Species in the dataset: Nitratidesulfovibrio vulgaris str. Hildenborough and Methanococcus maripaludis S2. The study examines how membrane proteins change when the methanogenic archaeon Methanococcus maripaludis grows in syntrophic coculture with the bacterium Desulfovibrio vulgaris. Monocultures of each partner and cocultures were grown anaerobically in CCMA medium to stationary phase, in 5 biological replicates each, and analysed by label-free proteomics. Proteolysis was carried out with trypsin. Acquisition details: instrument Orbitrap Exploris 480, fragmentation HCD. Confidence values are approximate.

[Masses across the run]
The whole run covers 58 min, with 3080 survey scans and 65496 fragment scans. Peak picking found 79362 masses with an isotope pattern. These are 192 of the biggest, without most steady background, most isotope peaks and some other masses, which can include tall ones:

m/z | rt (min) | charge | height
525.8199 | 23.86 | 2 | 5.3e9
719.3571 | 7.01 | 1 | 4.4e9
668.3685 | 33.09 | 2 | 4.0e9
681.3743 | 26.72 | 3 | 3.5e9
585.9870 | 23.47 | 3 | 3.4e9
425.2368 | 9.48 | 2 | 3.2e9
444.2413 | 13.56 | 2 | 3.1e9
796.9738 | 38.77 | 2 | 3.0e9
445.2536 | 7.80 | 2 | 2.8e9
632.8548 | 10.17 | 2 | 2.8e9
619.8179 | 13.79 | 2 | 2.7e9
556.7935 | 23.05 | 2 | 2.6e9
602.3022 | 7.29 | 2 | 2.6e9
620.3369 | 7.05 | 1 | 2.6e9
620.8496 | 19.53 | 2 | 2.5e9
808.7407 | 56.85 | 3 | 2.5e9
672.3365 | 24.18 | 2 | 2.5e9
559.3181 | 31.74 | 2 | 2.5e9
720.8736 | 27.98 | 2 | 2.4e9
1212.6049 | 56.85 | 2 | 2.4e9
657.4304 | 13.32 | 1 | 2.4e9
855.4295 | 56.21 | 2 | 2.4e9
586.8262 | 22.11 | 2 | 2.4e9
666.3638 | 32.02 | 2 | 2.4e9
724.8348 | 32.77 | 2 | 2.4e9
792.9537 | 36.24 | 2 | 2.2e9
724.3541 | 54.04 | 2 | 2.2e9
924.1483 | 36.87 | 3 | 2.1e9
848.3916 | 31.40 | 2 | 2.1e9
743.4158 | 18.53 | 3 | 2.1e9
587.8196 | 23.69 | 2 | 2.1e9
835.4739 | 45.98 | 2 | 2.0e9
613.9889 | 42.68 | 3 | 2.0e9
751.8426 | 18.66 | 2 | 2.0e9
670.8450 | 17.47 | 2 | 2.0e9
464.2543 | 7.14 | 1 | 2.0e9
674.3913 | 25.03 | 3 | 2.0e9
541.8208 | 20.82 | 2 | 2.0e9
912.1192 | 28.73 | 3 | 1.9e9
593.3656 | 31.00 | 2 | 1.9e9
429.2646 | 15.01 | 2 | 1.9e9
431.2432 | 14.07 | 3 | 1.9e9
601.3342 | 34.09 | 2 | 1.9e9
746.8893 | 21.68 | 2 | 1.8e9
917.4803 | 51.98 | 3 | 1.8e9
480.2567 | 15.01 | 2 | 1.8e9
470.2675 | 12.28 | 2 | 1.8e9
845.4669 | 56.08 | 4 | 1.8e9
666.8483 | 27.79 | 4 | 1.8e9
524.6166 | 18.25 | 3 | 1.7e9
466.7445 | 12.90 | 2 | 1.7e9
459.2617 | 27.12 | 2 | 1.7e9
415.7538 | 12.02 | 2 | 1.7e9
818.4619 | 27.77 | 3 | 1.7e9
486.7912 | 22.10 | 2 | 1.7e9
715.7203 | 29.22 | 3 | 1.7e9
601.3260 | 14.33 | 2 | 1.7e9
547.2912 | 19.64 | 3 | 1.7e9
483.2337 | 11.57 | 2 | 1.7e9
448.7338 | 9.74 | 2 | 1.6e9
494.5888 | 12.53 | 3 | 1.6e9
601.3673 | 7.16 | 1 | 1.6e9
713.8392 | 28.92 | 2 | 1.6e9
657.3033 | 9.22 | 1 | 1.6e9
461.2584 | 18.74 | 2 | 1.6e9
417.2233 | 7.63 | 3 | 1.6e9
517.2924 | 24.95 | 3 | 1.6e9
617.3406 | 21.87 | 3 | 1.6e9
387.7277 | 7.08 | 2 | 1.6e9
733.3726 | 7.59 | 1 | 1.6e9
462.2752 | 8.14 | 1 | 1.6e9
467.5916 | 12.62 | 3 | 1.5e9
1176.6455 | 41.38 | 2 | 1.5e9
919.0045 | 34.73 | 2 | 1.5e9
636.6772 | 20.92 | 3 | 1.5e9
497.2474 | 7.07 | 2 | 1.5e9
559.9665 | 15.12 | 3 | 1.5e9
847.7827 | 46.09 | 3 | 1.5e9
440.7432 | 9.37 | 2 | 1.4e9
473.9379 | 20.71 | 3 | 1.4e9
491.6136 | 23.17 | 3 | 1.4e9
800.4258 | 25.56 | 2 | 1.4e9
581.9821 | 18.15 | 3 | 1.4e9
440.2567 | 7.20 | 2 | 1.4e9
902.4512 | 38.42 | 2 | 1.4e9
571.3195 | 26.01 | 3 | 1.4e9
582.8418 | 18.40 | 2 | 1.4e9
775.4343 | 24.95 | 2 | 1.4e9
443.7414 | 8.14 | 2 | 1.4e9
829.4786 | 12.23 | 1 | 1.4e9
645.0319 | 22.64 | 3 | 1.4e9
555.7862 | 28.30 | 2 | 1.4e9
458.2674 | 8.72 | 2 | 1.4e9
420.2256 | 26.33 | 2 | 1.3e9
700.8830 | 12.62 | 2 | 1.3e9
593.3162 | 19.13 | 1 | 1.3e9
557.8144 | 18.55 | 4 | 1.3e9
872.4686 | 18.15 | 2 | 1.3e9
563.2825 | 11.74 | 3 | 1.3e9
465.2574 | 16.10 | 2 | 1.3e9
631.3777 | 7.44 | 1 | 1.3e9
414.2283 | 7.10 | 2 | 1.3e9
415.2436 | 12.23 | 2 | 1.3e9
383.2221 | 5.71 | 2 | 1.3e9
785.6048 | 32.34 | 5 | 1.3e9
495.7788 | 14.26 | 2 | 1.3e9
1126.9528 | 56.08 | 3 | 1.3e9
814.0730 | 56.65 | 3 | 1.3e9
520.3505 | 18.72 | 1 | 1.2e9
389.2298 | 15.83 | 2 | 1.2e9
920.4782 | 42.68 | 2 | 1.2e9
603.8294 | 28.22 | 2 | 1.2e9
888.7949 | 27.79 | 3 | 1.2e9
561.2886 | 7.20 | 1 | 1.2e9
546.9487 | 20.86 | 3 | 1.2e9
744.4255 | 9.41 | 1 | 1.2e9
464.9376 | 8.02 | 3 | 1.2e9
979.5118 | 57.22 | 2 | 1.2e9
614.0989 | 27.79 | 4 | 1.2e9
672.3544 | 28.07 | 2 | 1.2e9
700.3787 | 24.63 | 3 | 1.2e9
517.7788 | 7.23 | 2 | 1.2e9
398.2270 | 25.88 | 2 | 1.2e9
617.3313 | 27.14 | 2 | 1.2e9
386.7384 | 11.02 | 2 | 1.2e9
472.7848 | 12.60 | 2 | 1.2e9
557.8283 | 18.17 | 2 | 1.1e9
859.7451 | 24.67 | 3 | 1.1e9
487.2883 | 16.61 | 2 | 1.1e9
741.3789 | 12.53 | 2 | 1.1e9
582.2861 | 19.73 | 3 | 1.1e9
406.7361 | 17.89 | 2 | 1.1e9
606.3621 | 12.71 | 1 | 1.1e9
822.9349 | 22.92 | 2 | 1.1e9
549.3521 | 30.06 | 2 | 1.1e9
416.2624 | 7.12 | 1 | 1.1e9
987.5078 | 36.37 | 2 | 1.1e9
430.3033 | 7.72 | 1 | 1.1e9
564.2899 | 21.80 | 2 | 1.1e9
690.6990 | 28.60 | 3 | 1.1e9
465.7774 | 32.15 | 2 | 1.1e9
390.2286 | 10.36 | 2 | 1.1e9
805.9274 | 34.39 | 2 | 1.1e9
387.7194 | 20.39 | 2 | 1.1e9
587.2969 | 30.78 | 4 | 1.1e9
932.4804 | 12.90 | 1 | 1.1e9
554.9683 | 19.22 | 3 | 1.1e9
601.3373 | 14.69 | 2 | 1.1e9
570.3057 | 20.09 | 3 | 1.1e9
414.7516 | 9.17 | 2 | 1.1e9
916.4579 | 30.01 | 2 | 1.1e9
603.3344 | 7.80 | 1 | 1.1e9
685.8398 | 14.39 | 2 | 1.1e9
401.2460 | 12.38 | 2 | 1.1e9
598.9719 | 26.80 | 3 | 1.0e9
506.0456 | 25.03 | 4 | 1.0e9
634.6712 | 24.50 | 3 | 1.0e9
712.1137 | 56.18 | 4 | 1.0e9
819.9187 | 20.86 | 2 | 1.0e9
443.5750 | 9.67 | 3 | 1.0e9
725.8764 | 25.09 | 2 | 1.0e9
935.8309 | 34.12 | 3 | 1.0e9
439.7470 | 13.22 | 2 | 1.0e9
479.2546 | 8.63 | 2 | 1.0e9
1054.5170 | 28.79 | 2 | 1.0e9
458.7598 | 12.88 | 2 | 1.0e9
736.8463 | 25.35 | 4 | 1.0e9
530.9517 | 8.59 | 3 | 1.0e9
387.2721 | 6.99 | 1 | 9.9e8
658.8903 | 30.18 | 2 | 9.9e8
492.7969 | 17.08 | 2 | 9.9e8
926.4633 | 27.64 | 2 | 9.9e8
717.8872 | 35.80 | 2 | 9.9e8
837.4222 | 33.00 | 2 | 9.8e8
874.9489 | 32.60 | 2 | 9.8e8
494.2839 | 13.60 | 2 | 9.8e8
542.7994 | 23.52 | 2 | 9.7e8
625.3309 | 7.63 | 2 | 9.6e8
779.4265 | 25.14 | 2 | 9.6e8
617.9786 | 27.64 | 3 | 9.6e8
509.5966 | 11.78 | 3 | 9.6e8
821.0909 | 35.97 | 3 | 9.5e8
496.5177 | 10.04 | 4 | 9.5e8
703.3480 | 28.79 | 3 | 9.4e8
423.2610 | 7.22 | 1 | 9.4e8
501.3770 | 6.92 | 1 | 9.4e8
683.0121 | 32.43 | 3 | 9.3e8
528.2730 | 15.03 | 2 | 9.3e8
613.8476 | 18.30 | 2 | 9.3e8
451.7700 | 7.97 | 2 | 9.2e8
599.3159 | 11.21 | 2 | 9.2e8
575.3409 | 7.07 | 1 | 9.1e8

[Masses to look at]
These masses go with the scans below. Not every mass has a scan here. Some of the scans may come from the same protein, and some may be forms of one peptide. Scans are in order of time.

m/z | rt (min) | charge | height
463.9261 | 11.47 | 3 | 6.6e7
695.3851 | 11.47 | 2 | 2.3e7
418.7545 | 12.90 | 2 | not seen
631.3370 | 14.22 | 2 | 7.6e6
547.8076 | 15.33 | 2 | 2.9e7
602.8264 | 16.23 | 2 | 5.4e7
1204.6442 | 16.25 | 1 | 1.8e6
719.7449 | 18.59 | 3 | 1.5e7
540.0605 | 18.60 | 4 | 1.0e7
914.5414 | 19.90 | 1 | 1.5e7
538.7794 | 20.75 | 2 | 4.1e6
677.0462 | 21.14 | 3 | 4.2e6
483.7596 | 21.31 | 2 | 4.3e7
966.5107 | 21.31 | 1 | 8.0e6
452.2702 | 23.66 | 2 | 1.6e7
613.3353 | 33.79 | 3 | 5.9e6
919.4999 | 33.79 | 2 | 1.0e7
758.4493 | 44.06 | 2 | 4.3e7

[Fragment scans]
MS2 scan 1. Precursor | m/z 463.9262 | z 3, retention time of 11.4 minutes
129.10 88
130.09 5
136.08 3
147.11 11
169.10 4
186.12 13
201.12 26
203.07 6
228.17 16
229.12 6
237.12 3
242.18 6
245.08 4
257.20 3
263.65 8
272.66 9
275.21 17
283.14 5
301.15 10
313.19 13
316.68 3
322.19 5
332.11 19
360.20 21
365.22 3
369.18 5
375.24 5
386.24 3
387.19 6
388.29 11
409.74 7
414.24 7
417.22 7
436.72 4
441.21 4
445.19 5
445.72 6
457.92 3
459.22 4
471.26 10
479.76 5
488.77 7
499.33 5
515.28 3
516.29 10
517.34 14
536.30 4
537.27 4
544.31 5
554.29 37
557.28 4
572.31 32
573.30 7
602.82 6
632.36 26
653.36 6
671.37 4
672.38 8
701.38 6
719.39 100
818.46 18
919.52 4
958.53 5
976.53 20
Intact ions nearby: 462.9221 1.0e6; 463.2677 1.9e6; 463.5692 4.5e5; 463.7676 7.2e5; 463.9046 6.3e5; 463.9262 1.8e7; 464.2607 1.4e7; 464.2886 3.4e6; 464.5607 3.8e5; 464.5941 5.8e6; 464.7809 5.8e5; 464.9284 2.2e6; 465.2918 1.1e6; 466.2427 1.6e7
Best candidate: GKDIGTVSDEIKK - near certain, 99%
From: UPF0210 protein MMP1427 (MMP1427, Q6LXC5) (or a close relative)
Peak annotations: y1 (147.11); y2 (275.21); y3 (388.29); y4 (517.34); y5 (632.36); y5^2 (316.68); y6 (719.39); y6^2 (360.20); y7 (818.46); y7^2 (409.74); y8 (919.52); y9 (976.53); y9^2 (488.77); y11^2 (602.82); b2 (186.12); b3 (301.15); b4 (414.24); b5 (471.26); b6 (572.31); b7 (671.37); y1-18 (129.10); y1-17 (130.09); y2-18 (257.20); y4-18 (499.33); y6-18 (701.38); y9-18 (958.53); y9-18^2 (479.76); b2-17 (169.10); b3-18 (283.14); b6-18 (554.29); b7-18 (653.36); a4 (386.24); a6 (544.31); prec-18^3 (457.92); internal TV (201.12); internal SD (203.07); internal DI (229.12); internal IK (242.18); internal DE (245.08); internal SDE (332.11); internal DIGT (387.19); internal SDEI (445.19)

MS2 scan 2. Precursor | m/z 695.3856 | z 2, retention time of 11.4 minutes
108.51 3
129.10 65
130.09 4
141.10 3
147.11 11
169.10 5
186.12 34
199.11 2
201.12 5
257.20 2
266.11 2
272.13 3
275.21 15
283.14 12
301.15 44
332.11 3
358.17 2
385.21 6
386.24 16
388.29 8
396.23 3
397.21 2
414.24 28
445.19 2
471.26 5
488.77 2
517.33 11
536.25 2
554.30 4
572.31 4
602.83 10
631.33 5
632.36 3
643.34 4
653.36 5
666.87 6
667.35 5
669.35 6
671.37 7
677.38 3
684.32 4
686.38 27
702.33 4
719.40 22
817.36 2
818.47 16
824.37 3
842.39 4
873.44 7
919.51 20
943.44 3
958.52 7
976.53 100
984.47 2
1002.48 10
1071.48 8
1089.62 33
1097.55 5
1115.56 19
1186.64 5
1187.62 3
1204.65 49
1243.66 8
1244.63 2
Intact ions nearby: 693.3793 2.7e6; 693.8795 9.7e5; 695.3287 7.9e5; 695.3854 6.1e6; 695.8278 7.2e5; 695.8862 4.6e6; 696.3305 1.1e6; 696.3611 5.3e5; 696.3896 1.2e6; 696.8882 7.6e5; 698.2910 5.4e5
The same neutral mass as scan 1, in a different charge state and at about the same time. The peaks in common include scan 1's y4, y5, y6, y7, y8, y9, y9^2 and y11^2.
Best candidate: GKDIGTVSDEIKK - near certain, 99%
From: UPF0210 protein MMP1427 (MMP1427, Q6LXC5) (or a close relative)
Peak annotations: y1 (147.11); y2 (275.21); y3 (388.29); y4 (517.33); y5 (632.36); y6 (719.40); y7 (818.47); y8 (919.51); y9 (976.53); y9^2 (488.77); y10 (1089.62); y11 (1204.65); y11^2 (602.83); y12^2 (666.87); b2 (186.12); b3 (301.15); b4 (414.24); b5 (471.26); b6 (572.31); b7 (671.37); b9 (873.44); b10 (1002.48); b11 (1115.56); b12 (1243.66); y1-18 (129.10); y1-17 (130.09); y2-18 (257.20); y9-18 (958.52); y11-18 (1186.64); y11-17 (1187.62); b2-17 (169.10); b3-18 (283.14); b4-18 (396.23); b4-17 (397.21); b6-18 (554.30); b7-18 (653.36); b10-18 (984.47); b11-18 (1097.55); a4 (386.24); prec-18^2 (686.38); internal TV (201.12); internal SDE (332.11); internal SDEI (445.19)

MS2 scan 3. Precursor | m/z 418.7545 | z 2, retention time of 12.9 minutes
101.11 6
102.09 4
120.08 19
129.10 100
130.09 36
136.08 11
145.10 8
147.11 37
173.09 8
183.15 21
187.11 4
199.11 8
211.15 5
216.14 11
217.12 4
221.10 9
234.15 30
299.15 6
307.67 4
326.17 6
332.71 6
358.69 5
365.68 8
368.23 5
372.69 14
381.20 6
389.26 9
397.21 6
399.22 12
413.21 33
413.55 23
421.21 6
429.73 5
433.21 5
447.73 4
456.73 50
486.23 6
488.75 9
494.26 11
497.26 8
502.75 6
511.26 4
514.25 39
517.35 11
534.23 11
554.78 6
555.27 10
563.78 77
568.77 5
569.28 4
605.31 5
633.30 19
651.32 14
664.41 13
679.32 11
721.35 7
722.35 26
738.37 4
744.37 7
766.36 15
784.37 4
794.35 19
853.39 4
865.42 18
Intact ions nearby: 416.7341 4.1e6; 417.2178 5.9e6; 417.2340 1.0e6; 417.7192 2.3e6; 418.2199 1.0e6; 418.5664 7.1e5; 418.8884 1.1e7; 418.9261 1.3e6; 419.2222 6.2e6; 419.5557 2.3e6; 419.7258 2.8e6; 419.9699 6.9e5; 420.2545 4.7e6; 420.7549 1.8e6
Best candidate: TAFKITR - very likely, 90%
From: UPF0210 protein MMP1427 (MMP1427, Q6LXC5) (or a close relative)
Peak annotations: y3 (389.26); y4 (517.35); y5 (664.41); y5^2 (332.71); y6^2 (368.23); b2 (173.09); a2 (145.10); Imm-K (101.11); Imm-F (120.08)

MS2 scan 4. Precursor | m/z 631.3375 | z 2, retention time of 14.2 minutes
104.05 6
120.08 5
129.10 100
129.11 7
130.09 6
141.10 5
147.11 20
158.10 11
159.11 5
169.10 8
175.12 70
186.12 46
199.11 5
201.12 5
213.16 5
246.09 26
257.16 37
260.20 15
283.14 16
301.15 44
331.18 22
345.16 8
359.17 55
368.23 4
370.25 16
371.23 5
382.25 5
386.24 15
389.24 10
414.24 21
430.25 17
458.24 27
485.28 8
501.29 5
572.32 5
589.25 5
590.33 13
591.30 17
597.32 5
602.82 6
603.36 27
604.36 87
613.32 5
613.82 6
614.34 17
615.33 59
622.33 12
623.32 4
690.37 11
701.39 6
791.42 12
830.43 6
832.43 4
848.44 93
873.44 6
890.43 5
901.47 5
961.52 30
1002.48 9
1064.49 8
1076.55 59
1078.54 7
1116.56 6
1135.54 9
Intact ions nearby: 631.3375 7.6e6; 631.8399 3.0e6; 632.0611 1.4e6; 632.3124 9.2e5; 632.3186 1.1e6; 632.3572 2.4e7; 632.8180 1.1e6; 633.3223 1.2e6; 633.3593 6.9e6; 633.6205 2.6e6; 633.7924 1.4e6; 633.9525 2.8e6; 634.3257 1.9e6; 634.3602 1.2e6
Compared with scan 2, the neutral mass is about 128.10 Da lighter. Shared peaks include scan 2's b2, b3, b4, b9, b10 and y1. Shifted by that mass: that scan's y3 to 260.20 (y2 here), y4 to 389.24 (y3 here), y6 to 591.30 (y5 here), y7 to 690.37 (y6 here), y8 to 791.42 (y7 here).
Best candidate: GKDIGTVSDEIK - near certain, 99%
From: UPF0210 protein MMP1427 (MMP1427, Q6LXC5) (or a close relative)
Peak annotations: y1 (147.11); y2 (260.20); y3 (389.24); y5 (591.30); y6 (690.37); y7 (791.42); y8 (848.44); y9 (961.52); y10 (1076.55); b2 (186.12); b3 (301.15); b4 (414.24); b9 (873.44); b10 (1002.48); y1-18 (129.10); y1-17 (130.09); y3-18 (371.23); y8-18 (830.43); b2-17 (169.10); b3-18 (283.14); a4 (386.24); prec-18^2 (622.33)

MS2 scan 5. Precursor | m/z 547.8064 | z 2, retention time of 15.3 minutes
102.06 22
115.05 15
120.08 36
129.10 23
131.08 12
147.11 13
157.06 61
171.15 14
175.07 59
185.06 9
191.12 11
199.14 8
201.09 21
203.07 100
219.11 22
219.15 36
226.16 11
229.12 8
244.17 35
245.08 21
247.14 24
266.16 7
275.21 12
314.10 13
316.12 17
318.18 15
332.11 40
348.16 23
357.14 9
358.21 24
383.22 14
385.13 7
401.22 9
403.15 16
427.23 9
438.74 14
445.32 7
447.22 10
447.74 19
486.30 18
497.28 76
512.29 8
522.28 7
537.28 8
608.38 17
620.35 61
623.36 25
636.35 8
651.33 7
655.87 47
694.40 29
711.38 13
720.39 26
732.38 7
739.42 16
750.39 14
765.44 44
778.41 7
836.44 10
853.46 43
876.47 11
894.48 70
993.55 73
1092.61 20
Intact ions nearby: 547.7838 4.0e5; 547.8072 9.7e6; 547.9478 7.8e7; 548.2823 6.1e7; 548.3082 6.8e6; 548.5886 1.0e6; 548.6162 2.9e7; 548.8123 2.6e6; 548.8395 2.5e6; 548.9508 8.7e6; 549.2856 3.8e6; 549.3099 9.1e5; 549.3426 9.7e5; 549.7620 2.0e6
Best candidate: AGINMYAVKK - very likely, 90%
From: UPF0210 protein MMP1427 (MMP1427, Q6LXC5) (or a close relative)
Peak annotations: y1 (147.11); y2 (275.21); y4 (445.32); y5 (608.38); y6 (739.42); y7 (853.46); y7^2 (427.23); y9^2 (512.29); y1-18 (129.10); y7-17 (836.44)
Apparently also in the isolation window: SDEAFVVEAAHKNPK/3 at m/z 547.95, with b2 (203.07); y2 (244.17); b3 (332.11); y3 (358.21); b4 (403.15); y4 (486.30); y5 (623.36); y6 (694.40); y7 (765.44); y8 (894.48); y9 (993.55); y10 (1092.61)

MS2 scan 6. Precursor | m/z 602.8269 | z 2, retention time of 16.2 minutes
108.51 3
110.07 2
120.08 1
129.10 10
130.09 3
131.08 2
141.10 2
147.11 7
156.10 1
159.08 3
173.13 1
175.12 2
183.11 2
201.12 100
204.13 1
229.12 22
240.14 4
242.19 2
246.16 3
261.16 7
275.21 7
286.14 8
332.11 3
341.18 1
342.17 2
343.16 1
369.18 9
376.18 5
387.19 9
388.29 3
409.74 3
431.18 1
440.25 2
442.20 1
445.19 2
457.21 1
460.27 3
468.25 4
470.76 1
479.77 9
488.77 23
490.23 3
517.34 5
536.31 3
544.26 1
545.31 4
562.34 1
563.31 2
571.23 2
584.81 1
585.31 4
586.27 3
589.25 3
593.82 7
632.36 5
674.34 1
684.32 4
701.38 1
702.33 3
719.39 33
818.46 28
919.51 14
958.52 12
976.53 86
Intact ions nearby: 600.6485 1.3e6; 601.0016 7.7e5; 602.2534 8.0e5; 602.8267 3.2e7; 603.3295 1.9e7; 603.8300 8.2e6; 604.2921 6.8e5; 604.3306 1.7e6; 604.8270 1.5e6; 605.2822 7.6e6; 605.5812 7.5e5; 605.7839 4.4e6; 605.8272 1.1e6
Relative to scan 2, this peptide measures about 185.12 Da lighter. Recurring here: that scan's y3, y4, y5, y6, y7, y8, y9 and y9^2. Shifted by that mass: scan 2's b4 to 229.12 (b2 here), b5 to 286.14 (b3 here), b6 to 387.19 (b4 here).
Best candidate: DIGTVSDEIKK - near certain, 99%
From: UPF0210 protein MMP1427 (MMP1427, Q6LXC5) (or a close relative)
Peak annotations: y1 (147.11); y2 (275.21); y3 (388.29); y4 (517.34); y5 (632.36); y6 (719.39); y7 (818.46); y7^2 (409.74); y8 (919.51); y9 (976.53); y9^2 (488.77); y10^2 (545.31); b2 (229.12); b3 (286.14); b4 (387.19); y1-18 (129.10); y1-17 (130.09); y6-18 (701.38); y9-18 (958.52); y9-18^2 (479.77); y10-18^2 (536.31); b4-18 (369.18); b5-18 (468.25); a2 (201.12); prec-18^2 (593.82); internal GT-28 (131.08); internal GT (159.08); internal IK (242.19); internal SDE (332.11); internal VSDE (431.18); internal SDEI (445.19)

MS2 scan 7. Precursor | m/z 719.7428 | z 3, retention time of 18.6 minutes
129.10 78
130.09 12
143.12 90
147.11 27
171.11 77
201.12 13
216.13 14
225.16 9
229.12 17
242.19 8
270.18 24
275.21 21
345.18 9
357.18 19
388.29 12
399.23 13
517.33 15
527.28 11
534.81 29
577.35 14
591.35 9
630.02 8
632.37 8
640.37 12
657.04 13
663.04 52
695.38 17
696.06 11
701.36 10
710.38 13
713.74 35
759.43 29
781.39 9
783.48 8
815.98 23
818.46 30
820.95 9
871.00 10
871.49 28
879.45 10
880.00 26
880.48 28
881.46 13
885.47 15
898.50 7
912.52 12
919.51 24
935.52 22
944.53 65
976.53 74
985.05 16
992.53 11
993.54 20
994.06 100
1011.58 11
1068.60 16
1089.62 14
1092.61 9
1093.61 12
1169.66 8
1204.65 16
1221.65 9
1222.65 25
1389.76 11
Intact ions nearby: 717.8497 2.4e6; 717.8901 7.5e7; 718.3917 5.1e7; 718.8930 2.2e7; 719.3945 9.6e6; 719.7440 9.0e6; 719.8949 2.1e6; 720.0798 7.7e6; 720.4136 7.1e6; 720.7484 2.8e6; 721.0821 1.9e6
Relative to scan 1, this peptide measures about 767.45 Da heavier. Recurring here: scan 1's y1, y2, y3, y4, y5, y7, y8 and y9. Moved by the same mass: that scan's b3 to 1068.60 (b10 here).
Best candidate: AVVEQLKGKDIGTVSDEIKK - near certain, 99%
From: UPF0210 protein MMP1427 (MMP1427, Q6LXC5) (or a close relative)
Peak annotations: y1 (147.11); y2 (275.21); y3 (388.29); y4 (517.33); y5 (632.37); y7 (818.46); y8 (919.51); y9 (976.53); y10 (1089.62); y11 (1204.65); y13 (1389.76); y13^2 (695.38); y14^2 (759.43); y15^2 (815.98); y16^2 (880.00); y17^2 (944.53); y17^3 (630.02); y18^2 (994.06); y18^3 (663.04); y19^3 (696.06); b2 (171.11); b3 (270.18); b4 (399.23); b5 (527.28); b6 (640.37); b10 (1068.60); b10^2 (534.81); b11^2 (591.35); b16^2 (820.95); b17^2 (885.47); y1-18 (129.10); y1-17 (130.09); y16-18^2 (871.00); y16-17^2 (871.49); y17-18^2 (935.52); y18-18^2 (985.05); a2 (143.12); a3 (242.19); prec-18^3 (713.74); internal TV (201.12); internal VE (229.12); internal VEQ (357.18)
Apparently also in the isolation window: KSEVSYQIINAGK/2 at m/z 718.89, with b2 (216.13); b3 (345.18); y9 (993.54); y10 (1092.61); y11 (1221.65)

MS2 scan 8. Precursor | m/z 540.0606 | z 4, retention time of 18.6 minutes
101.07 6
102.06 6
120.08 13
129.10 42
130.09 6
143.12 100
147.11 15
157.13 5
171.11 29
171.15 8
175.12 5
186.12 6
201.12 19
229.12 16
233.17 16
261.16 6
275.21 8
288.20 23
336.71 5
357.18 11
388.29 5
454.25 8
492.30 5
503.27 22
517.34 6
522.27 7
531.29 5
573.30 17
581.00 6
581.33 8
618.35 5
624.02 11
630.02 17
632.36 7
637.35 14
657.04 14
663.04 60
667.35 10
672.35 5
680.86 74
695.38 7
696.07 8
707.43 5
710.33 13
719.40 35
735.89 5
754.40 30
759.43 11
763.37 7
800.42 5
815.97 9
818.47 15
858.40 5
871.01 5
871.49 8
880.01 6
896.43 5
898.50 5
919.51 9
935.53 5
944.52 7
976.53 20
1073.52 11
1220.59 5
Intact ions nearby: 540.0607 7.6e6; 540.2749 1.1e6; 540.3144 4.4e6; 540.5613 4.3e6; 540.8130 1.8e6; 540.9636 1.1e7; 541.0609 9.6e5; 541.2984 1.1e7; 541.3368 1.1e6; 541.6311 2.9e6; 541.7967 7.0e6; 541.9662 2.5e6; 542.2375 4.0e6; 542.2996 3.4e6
The same neutral mass as scan 7, in a different charge state and at about the same time. The peaks in common include scan 7's y9, y13^2, y14^2, y15^2, y16^2, y17^2, y17^3 and y18^3.
Best candidate: AVVEQLKGKDIGTVSDEIKK - near certain, 99%
From: UPF0210 protein MMP1427 (MMP1427, Q6LXC5) (or a close relative)
Peak annotations: y1 (147.11); y2 (275.21); y3 (388.29); y4 (517.34); y5 (632.36); y6 (719.40); y7 (818.47); y8 (919.51); y9 (976.53); y13^2 (695.38); y14^2 (759.43); y15^2 (815.97); y16^2 (880.01); y17^2 (944.52); y17^3 (630.02); y18^3 (663.04); b2 (171.11); y1-18 (129.10); y1-17 (130.09); y16-18^2 (871.01); y16-17^2 (871.49); a2 (143.12); internal KG (186.12); internal TV (201.12); internal VE (229.12); internal VEQ (357.18); Imm-Q (101.07); Imm-E (102.06)

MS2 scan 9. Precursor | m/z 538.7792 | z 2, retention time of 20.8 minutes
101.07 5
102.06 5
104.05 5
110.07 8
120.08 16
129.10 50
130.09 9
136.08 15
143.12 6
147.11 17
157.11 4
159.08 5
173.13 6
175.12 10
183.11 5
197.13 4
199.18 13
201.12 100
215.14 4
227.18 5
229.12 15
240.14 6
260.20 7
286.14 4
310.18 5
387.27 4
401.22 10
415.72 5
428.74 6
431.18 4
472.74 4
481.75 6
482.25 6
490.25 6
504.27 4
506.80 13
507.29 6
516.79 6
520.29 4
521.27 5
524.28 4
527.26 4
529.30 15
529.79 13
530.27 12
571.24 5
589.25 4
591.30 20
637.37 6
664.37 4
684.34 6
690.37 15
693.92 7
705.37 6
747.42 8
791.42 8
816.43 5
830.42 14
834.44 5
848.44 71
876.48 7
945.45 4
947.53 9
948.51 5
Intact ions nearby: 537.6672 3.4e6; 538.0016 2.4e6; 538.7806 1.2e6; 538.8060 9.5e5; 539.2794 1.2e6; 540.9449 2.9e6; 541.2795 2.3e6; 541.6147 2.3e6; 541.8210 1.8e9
Against scan 6, this peptide measures about 128.10 Da lighter. The peaks in common include that scan's b2, b3 and y1. Shifted by that mass: that scan's y3 to 260.20 (y2 here), y5 to 504.27 (y4 here), y6 to 591.30 (y5 here), y7 to 690.37 (y6 here), y8 to 791.42 (y7 here).
Best candidate: DIGTVSDEIK - near certain, 99%
From: UPF0210 protein MMP1427 (MMP1427, Q6LXC5) (or a close relative)
Peak annotations: y1 (147.11); y2 (260.20); y4 (504.27); y5 (591.30); y6 (690.37); y7 (791.42); y8 (848.44); b2 (229.12); b3 (286.14); y1-18 (129.10); y1-17 (130.09); y8-18 (830.42); y8-18^2 (415.72); a2 (201.12); internal GT (159.08); internal VSDE (431.18); Imm-E (102.06)

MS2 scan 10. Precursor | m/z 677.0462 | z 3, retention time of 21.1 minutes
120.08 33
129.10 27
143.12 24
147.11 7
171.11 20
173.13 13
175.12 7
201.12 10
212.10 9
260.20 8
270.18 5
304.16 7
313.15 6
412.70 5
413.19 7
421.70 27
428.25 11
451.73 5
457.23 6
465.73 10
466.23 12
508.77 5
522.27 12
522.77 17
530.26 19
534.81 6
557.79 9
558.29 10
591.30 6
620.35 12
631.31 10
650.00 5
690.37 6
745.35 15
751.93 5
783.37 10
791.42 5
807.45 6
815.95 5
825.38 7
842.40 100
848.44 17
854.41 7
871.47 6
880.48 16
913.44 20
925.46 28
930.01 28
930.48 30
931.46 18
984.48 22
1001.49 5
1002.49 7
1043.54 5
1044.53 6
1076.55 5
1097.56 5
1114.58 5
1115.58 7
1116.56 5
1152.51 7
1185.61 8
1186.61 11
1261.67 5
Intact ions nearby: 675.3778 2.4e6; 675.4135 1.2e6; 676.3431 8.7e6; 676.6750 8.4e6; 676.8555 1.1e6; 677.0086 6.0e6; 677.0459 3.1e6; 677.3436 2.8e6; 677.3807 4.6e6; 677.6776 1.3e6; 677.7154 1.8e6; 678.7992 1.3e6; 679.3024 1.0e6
Against scan 7, the neutral mass is about 128.09 Da lighter. Recurring here: scan 7's b2, b3, b10^2 and y1. Moved by the same mass: that scan's y3 to 260.20 (y2 here), y7 to 690.37 (y6 here), y8 to 791.42 (y7 here), y9 to 848.44 (y8 here), y11 to 1076.55 (y10 here).
Best candidate: AVVEQLKGKDIGTVSDEIK - near certain, 99%
From: UPF0210 protein MMP1427 (MMP1427, Q6LXC5) (or a close relative)
Peak annotations: y1 (147.11); y2 (260.20); y5 (591.30); y6 (690.37); y7 (791.42); y8 (848.44); y10 (1076.55); y12 (1261.67); y14^2 (751.93); y15^2 (815.95); y16^2 (880.48); y17^2 (930.01); y17^3 (620.35); b2 (171.11); b3 (270.18); b10^2 (534.81); y1-18 (129.10); y10-17^2 (530.26); y15-17^2 (807.45); y16-18^2 (871.47); a2 (143.12)
Apparently also in the isolation window: KHEMGTVFLAAPNTPEER/3 at m/z 676.34, with y1 (175.12); y2 (304.16); y5 (631.31); y6 (745.35); y7 (842.40); y8 (913.44); y9 (984.48); b9 (1043.54); y10 (1097.56); b11 (1185.61)

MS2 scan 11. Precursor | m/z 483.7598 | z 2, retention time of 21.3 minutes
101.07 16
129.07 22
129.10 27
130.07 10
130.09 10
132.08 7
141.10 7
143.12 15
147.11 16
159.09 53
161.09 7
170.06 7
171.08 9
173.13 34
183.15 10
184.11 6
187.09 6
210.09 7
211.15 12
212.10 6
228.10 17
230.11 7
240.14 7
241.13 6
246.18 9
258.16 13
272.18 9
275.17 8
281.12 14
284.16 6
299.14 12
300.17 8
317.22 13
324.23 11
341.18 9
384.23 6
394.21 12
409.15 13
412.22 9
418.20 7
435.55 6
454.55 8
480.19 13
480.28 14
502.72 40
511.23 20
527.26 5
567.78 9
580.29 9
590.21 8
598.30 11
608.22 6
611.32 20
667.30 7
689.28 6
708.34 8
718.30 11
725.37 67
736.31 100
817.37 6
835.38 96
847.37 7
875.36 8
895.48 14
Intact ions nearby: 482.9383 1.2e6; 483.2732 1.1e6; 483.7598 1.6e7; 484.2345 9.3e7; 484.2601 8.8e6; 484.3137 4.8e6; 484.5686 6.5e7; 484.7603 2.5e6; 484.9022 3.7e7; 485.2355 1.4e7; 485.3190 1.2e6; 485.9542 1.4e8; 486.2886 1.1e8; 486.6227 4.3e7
Against scan 5, this peptide measures about 128.09 Da lighter. Recurring here: scan 5's y1. Moved by the same mass: scan 5's y4 to 317.22 (y3 here), y5 to 480.28 (y4 here), y6 to 611.32 (y5 here), y7 to 725.37 (y6 here).
Best candidate: AGINMYAVK - near certain, 99%
From: UPF0210 protein MMP1427 (MMP1427, Q6LXC5) (or a close relative)
Peak annotations: y1 (147.11); y2 (246.18); y3 (317.22); y4 (480.28); y5 (611.32); y6 (725.37); y8 (895.48); b2 (129.07); y1-18 (129.10); y1-17 (130.09); y6-17 (708.34); a2 (101.07); internal NMY (409.15); internal NMYA (480.19)

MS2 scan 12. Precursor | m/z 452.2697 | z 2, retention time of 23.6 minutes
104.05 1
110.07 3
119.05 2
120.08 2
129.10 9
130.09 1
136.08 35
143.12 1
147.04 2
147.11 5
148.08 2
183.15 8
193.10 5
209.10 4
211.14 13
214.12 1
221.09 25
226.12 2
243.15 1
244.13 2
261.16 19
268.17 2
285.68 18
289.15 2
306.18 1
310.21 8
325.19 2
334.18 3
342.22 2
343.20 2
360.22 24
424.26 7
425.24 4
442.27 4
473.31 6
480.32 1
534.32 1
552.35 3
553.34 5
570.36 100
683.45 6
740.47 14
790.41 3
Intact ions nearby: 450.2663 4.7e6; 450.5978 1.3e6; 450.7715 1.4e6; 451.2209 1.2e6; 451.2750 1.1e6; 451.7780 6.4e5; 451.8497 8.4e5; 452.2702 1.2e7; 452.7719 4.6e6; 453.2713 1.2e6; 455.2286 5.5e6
Best candidate: YGIPIVNK - near certain, 99%
From: UPF0210 protein MMP1427 (MMP1427, Q6LXC5) (or a close relative)
Peak annotations: y1 (147.11); y2 (261.16); y3 (360.22); y4 (473.31); y5 (570.36); y5^2 (285.68); y6 (683.45); y6^2 (342.22); y7 (740.47); b2 (221.09); b3 (334.18); y1-18 (129.10); y1-17 (130.09); y2-18 (243.15); y2-17 (244.13); y3-17 (343.20); y5-17 (553.34); a2 (193.10); a3 (306.18); internal IP-28 (183.15); internal IP (211.14); internal VN (214.12); internal GIP (268.17); internal PIV (310.21); internal PIVN (424.26); Imm-Y (136.08)

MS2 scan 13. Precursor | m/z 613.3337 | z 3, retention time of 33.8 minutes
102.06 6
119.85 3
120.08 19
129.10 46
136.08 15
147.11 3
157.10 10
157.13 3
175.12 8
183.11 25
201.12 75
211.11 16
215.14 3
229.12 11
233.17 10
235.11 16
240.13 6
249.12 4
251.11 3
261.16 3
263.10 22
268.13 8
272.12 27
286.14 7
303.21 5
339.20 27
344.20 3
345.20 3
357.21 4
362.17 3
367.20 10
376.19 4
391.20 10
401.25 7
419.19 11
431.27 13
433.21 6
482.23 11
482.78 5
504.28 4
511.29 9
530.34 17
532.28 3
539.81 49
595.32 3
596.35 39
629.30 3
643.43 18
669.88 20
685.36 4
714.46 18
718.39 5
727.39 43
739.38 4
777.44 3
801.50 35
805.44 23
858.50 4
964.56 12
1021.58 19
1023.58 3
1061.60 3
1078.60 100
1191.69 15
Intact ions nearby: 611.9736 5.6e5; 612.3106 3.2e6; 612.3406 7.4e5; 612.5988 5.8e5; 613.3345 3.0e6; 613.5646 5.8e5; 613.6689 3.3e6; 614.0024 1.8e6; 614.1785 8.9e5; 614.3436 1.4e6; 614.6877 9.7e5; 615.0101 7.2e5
Best candidate: EVGVDFIGGYSALVQKR - near certain, 99%
From: UPF0210 protein MMP1427 (MMP1427, Q6LXC5) (or a close relative)
Peak annotations: y1 (175.12); y2 (303.21); y3 (431.27); y4 (530.34); y5 (643.43); y6 (714.46); y7 (801.50); y7^2 (401.25); y8 (964.56); y8^2 (482.78); y9 (1021.58); y9^2 (511.29); y10 (1078.60); y10^2 (539.81); y11 (1191.69); y11^2 (596.35); y12^2 (669.88); y13^2 (727.39); y15^2 (805.44); b2 (229.12); b3 (286.14); y13-18^2 (718.39); b2-18 (211.11); b3-18 (268.13); b4-18 (367.20); b5-18 (482.23); b6-18 (629.30); a1 (102.06); a2 (201.12); internal VG-28 (129.10); internal VG (157.10); internal FI-28 (233.17); internal DF-28 (235.11); internal FI (261.16); internal DF (263.10); internal GVD (272.12); internal VDF (362.17); internal DFI (376.19); internal IGGY (391.20); internal GVDF (419.19); internal DFIG (433.21); Imm-F (120.08); Imm-Y (136.08)

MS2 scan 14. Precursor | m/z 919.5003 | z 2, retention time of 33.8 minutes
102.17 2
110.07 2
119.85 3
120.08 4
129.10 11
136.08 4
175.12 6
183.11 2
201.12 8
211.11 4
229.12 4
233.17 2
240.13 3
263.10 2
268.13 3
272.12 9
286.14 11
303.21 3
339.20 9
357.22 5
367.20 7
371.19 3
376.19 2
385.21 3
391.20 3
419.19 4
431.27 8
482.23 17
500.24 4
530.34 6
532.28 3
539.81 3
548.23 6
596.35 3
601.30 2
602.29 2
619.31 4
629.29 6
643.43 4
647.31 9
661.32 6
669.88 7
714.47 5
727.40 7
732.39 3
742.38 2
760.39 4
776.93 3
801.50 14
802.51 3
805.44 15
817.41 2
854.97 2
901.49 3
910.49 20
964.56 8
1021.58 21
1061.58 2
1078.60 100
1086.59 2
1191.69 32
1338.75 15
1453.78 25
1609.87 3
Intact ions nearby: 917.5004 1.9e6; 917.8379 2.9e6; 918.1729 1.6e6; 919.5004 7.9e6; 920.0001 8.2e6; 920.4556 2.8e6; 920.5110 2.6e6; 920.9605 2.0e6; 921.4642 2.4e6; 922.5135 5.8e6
Same neutral mass as scan 13, in a different charge state and at about the same time. Recurring here: that scan's y9, y10, y10^2, y11, y11^2, y12^2, y13^2 and y15^2.
Best candidate: EVGVDFIGGYSALVQKR - near certain, 99%
From: UPF0210 protein MMP1427 (MMP1427, Q6LXC5) (or a close relative)
Peak annotations: y1 (175.12); y2 (303.21); y3 (431.27); y4 (530.34); y5 (643.43); y7 (801.50); y8 (964.56); y9 (1021.58); y10 (1078.60); y10^2 (539.81); y11 (1191.69); y11^2 (596.35); y12 (1338.75); y12^2 (669.88); y13 (1453.78); y13^2 (727.40); y14^2 (776.93); y15 (1609.87); y15^2 (805.44); b2 (229.12); b3 (286.14); b4 (385.21); b5 (500.24); b6 (647.31); b7 (760.39); b8 (817.41); y10-17 (1061.58); b2-18 (211.11); b3-18 (268.13); b4-18 (367.20); b5-18 (482.23); b6-18 (629.29); b7-18 (742.38); a2 (201.12); a4 (357.22); a6 (619.31); a7 (732.39); prec-18^2 (910.49); internal DF (263.10); internal GVD (272.12); internal DFI (376.19); internal IGGY (391.20); internal GVDF (419.19); Imm-F (120.08); Imm-Y (136.08)

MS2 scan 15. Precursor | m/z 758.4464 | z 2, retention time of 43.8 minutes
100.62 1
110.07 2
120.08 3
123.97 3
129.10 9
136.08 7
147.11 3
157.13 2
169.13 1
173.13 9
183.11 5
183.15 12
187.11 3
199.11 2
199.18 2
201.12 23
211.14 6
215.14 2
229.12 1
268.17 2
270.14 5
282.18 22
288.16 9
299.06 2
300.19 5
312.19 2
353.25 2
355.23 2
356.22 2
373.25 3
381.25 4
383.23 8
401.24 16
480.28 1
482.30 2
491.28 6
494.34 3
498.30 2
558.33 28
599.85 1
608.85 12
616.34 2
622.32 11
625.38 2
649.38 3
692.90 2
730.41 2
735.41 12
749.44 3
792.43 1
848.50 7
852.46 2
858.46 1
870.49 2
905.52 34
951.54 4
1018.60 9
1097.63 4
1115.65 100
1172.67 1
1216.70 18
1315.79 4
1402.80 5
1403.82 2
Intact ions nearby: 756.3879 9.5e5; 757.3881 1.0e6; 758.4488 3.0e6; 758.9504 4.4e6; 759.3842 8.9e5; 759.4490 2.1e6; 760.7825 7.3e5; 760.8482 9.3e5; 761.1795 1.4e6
Best candidate: ISVTPIGLIMGSTVK - near certain, 99%
From: UPF0210 protein MMP1427 (MMP1427, Q6LXC5)
Peak annotations: y1 (147.11); y5 (491.28); y6 (622.32); y7 (735.41); y8 (848.50); y9 (905.52); y10 (1018.60); y11 (1115.65); y11^2 (558.33); y12 (1216.70); y12^2 (608.85); y14 (1402.80); b2 (201.12); b3 (300.19); b4 (401.24); b5 (498.30); y1-18 (129.10); y11-18 (1097.63); y12-18^2 (599.85); y13-18^2 (649.38); y14-18^2 (692.90); b2-18 (183.11); b3-18 (282.18); b4-18 (383.23); b5-18 (480.28); a2 (173.13); a4 (373.25); prec-18^2 (749.44); internal PI-28 (183.15); internal SV (187.11); internal TP (199.11); internal PI (211.14); internal PIG (268.17); internal SVT-18 (270.14); internal SVT (288.16); internal TPI (312.19); internal PIGLI (494.34); internal PIGLIM (625.38)

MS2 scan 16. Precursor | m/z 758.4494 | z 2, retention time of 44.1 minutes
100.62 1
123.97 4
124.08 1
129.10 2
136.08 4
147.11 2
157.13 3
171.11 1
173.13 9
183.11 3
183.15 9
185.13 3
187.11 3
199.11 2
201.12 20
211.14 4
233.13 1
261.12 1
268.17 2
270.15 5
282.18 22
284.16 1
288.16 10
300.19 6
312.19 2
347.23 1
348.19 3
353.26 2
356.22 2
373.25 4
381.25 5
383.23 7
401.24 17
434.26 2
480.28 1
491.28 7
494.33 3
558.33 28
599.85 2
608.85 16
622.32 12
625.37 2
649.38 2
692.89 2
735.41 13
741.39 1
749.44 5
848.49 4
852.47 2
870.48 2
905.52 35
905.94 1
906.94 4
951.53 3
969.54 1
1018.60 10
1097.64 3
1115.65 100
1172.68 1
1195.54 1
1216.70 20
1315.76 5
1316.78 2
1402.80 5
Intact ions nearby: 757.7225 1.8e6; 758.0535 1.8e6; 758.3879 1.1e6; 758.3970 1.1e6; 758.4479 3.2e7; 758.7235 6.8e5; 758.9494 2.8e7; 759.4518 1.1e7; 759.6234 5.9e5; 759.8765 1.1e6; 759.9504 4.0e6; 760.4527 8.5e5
The same precursor as scan 15 and at about the same time. Shared peaks include that scan's y8, y9, y10, y11, y11^2, y12, y12^2 and y14.
Best candidate: ISVTPIGLIMGSTVK - near certain, 99%
From: UPF0210 protein MMP1427 (MMP1427, Q6LXC5)
Peak annotations: y1 (147.11); y3 (347.23); y4 (434.26); y5 (491.28); y6 (622.32); y7 (735.41); y8 (848.49); y9 (905.52); y10 (1018.60); y11 (1115.65); y11^2 (558.33); y12 (1216.70); y12^2 (608.85); y13 (1315.76); y14 (1402.80); b2 (201.12); b3 (300.19); b4 (401.24); y1-18 (129.10); y11-18 (1097.64); y12-18^2 (599.85); y13-18^2 (649.38); y14-18^2 (692.89); b2-18 (183.11); b3-18 (282.18); b4-18 (383.23); b5-18 (480.28); a2 (173.13); a4 (373.25); prec-18^2 (749.44); internal IG (171.11); internal PI-28 (183.15); internal SV (187.11); internal TP (199.11); internal PI (211.14); internal PIG (268.17); internal SVT-18 (270.15); internal SVT (288.16); internal TPI (312.19); internal PIGL (381.25); internal PIGLI (494.33); internal PIGLIM (625.37)

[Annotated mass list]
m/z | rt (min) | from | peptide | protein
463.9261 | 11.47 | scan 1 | GKDIGTVSDEIKK | MMP1427 (or a close relative)
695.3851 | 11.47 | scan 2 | GKDIGTVSDEIKK | MMP1427 (or a close relative)
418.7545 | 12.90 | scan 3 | TAFKITR | MMP1427 (or a close relative)
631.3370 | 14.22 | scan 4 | GKDIGTVSDEIK | MMP1427 (or a close relative)
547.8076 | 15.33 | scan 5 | AGINMYAVKK | MMP1427 (or a close relative)
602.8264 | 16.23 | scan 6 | DIGTVSDEIKK | MMP1427 (or a close relative)
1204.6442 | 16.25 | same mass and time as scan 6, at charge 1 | DIGTVSDEIKK | MMP1427 (or a close relative)
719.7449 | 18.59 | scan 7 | AVVEQLKGKDIGTVSDEIKK | MMP1427 (or a close relative)
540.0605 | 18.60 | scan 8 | AVVEQLKGKDIGTVSDEIKK | MMP1427 (or a close relative)
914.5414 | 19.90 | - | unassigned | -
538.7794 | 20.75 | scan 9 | DIGTVSDEIK | MMP1427 (or a close relative)
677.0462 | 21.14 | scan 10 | AVVEQLKGKDIGTVSDEIK | MMP1427 (or a close relative)
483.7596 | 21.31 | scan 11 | AGINMYAVK | MMP1427 (or a close relative)
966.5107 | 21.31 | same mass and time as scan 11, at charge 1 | AGINMYAVK | MMP1427 (or a close relative)
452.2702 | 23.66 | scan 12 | YGIPIVNK | MMP1427 (or a close relative)
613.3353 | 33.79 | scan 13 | EVGVDFIGGYSALVQKR | MMP1427 (or a close relative)
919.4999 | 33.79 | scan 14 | EVGVDFIGGYSALVQKR | MMP1427 (or a close relative)
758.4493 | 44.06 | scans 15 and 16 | ISVTPIGLIMGSTVK | MMP1427

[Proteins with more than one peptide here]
- Scans 1, 2, 3, 4, 5, 6, 7, 8, 9, 10, 11, 12, 13, 14, 15 and 16: 12 peptides of UPF0210 protein MMP1427 (MMP1427, Q6LXC5). These scans cover residues 67-74, 76-90, 114-130, 163-172 and 232-258 of its 458 residues. 11 of the peptides could also come from a close relative.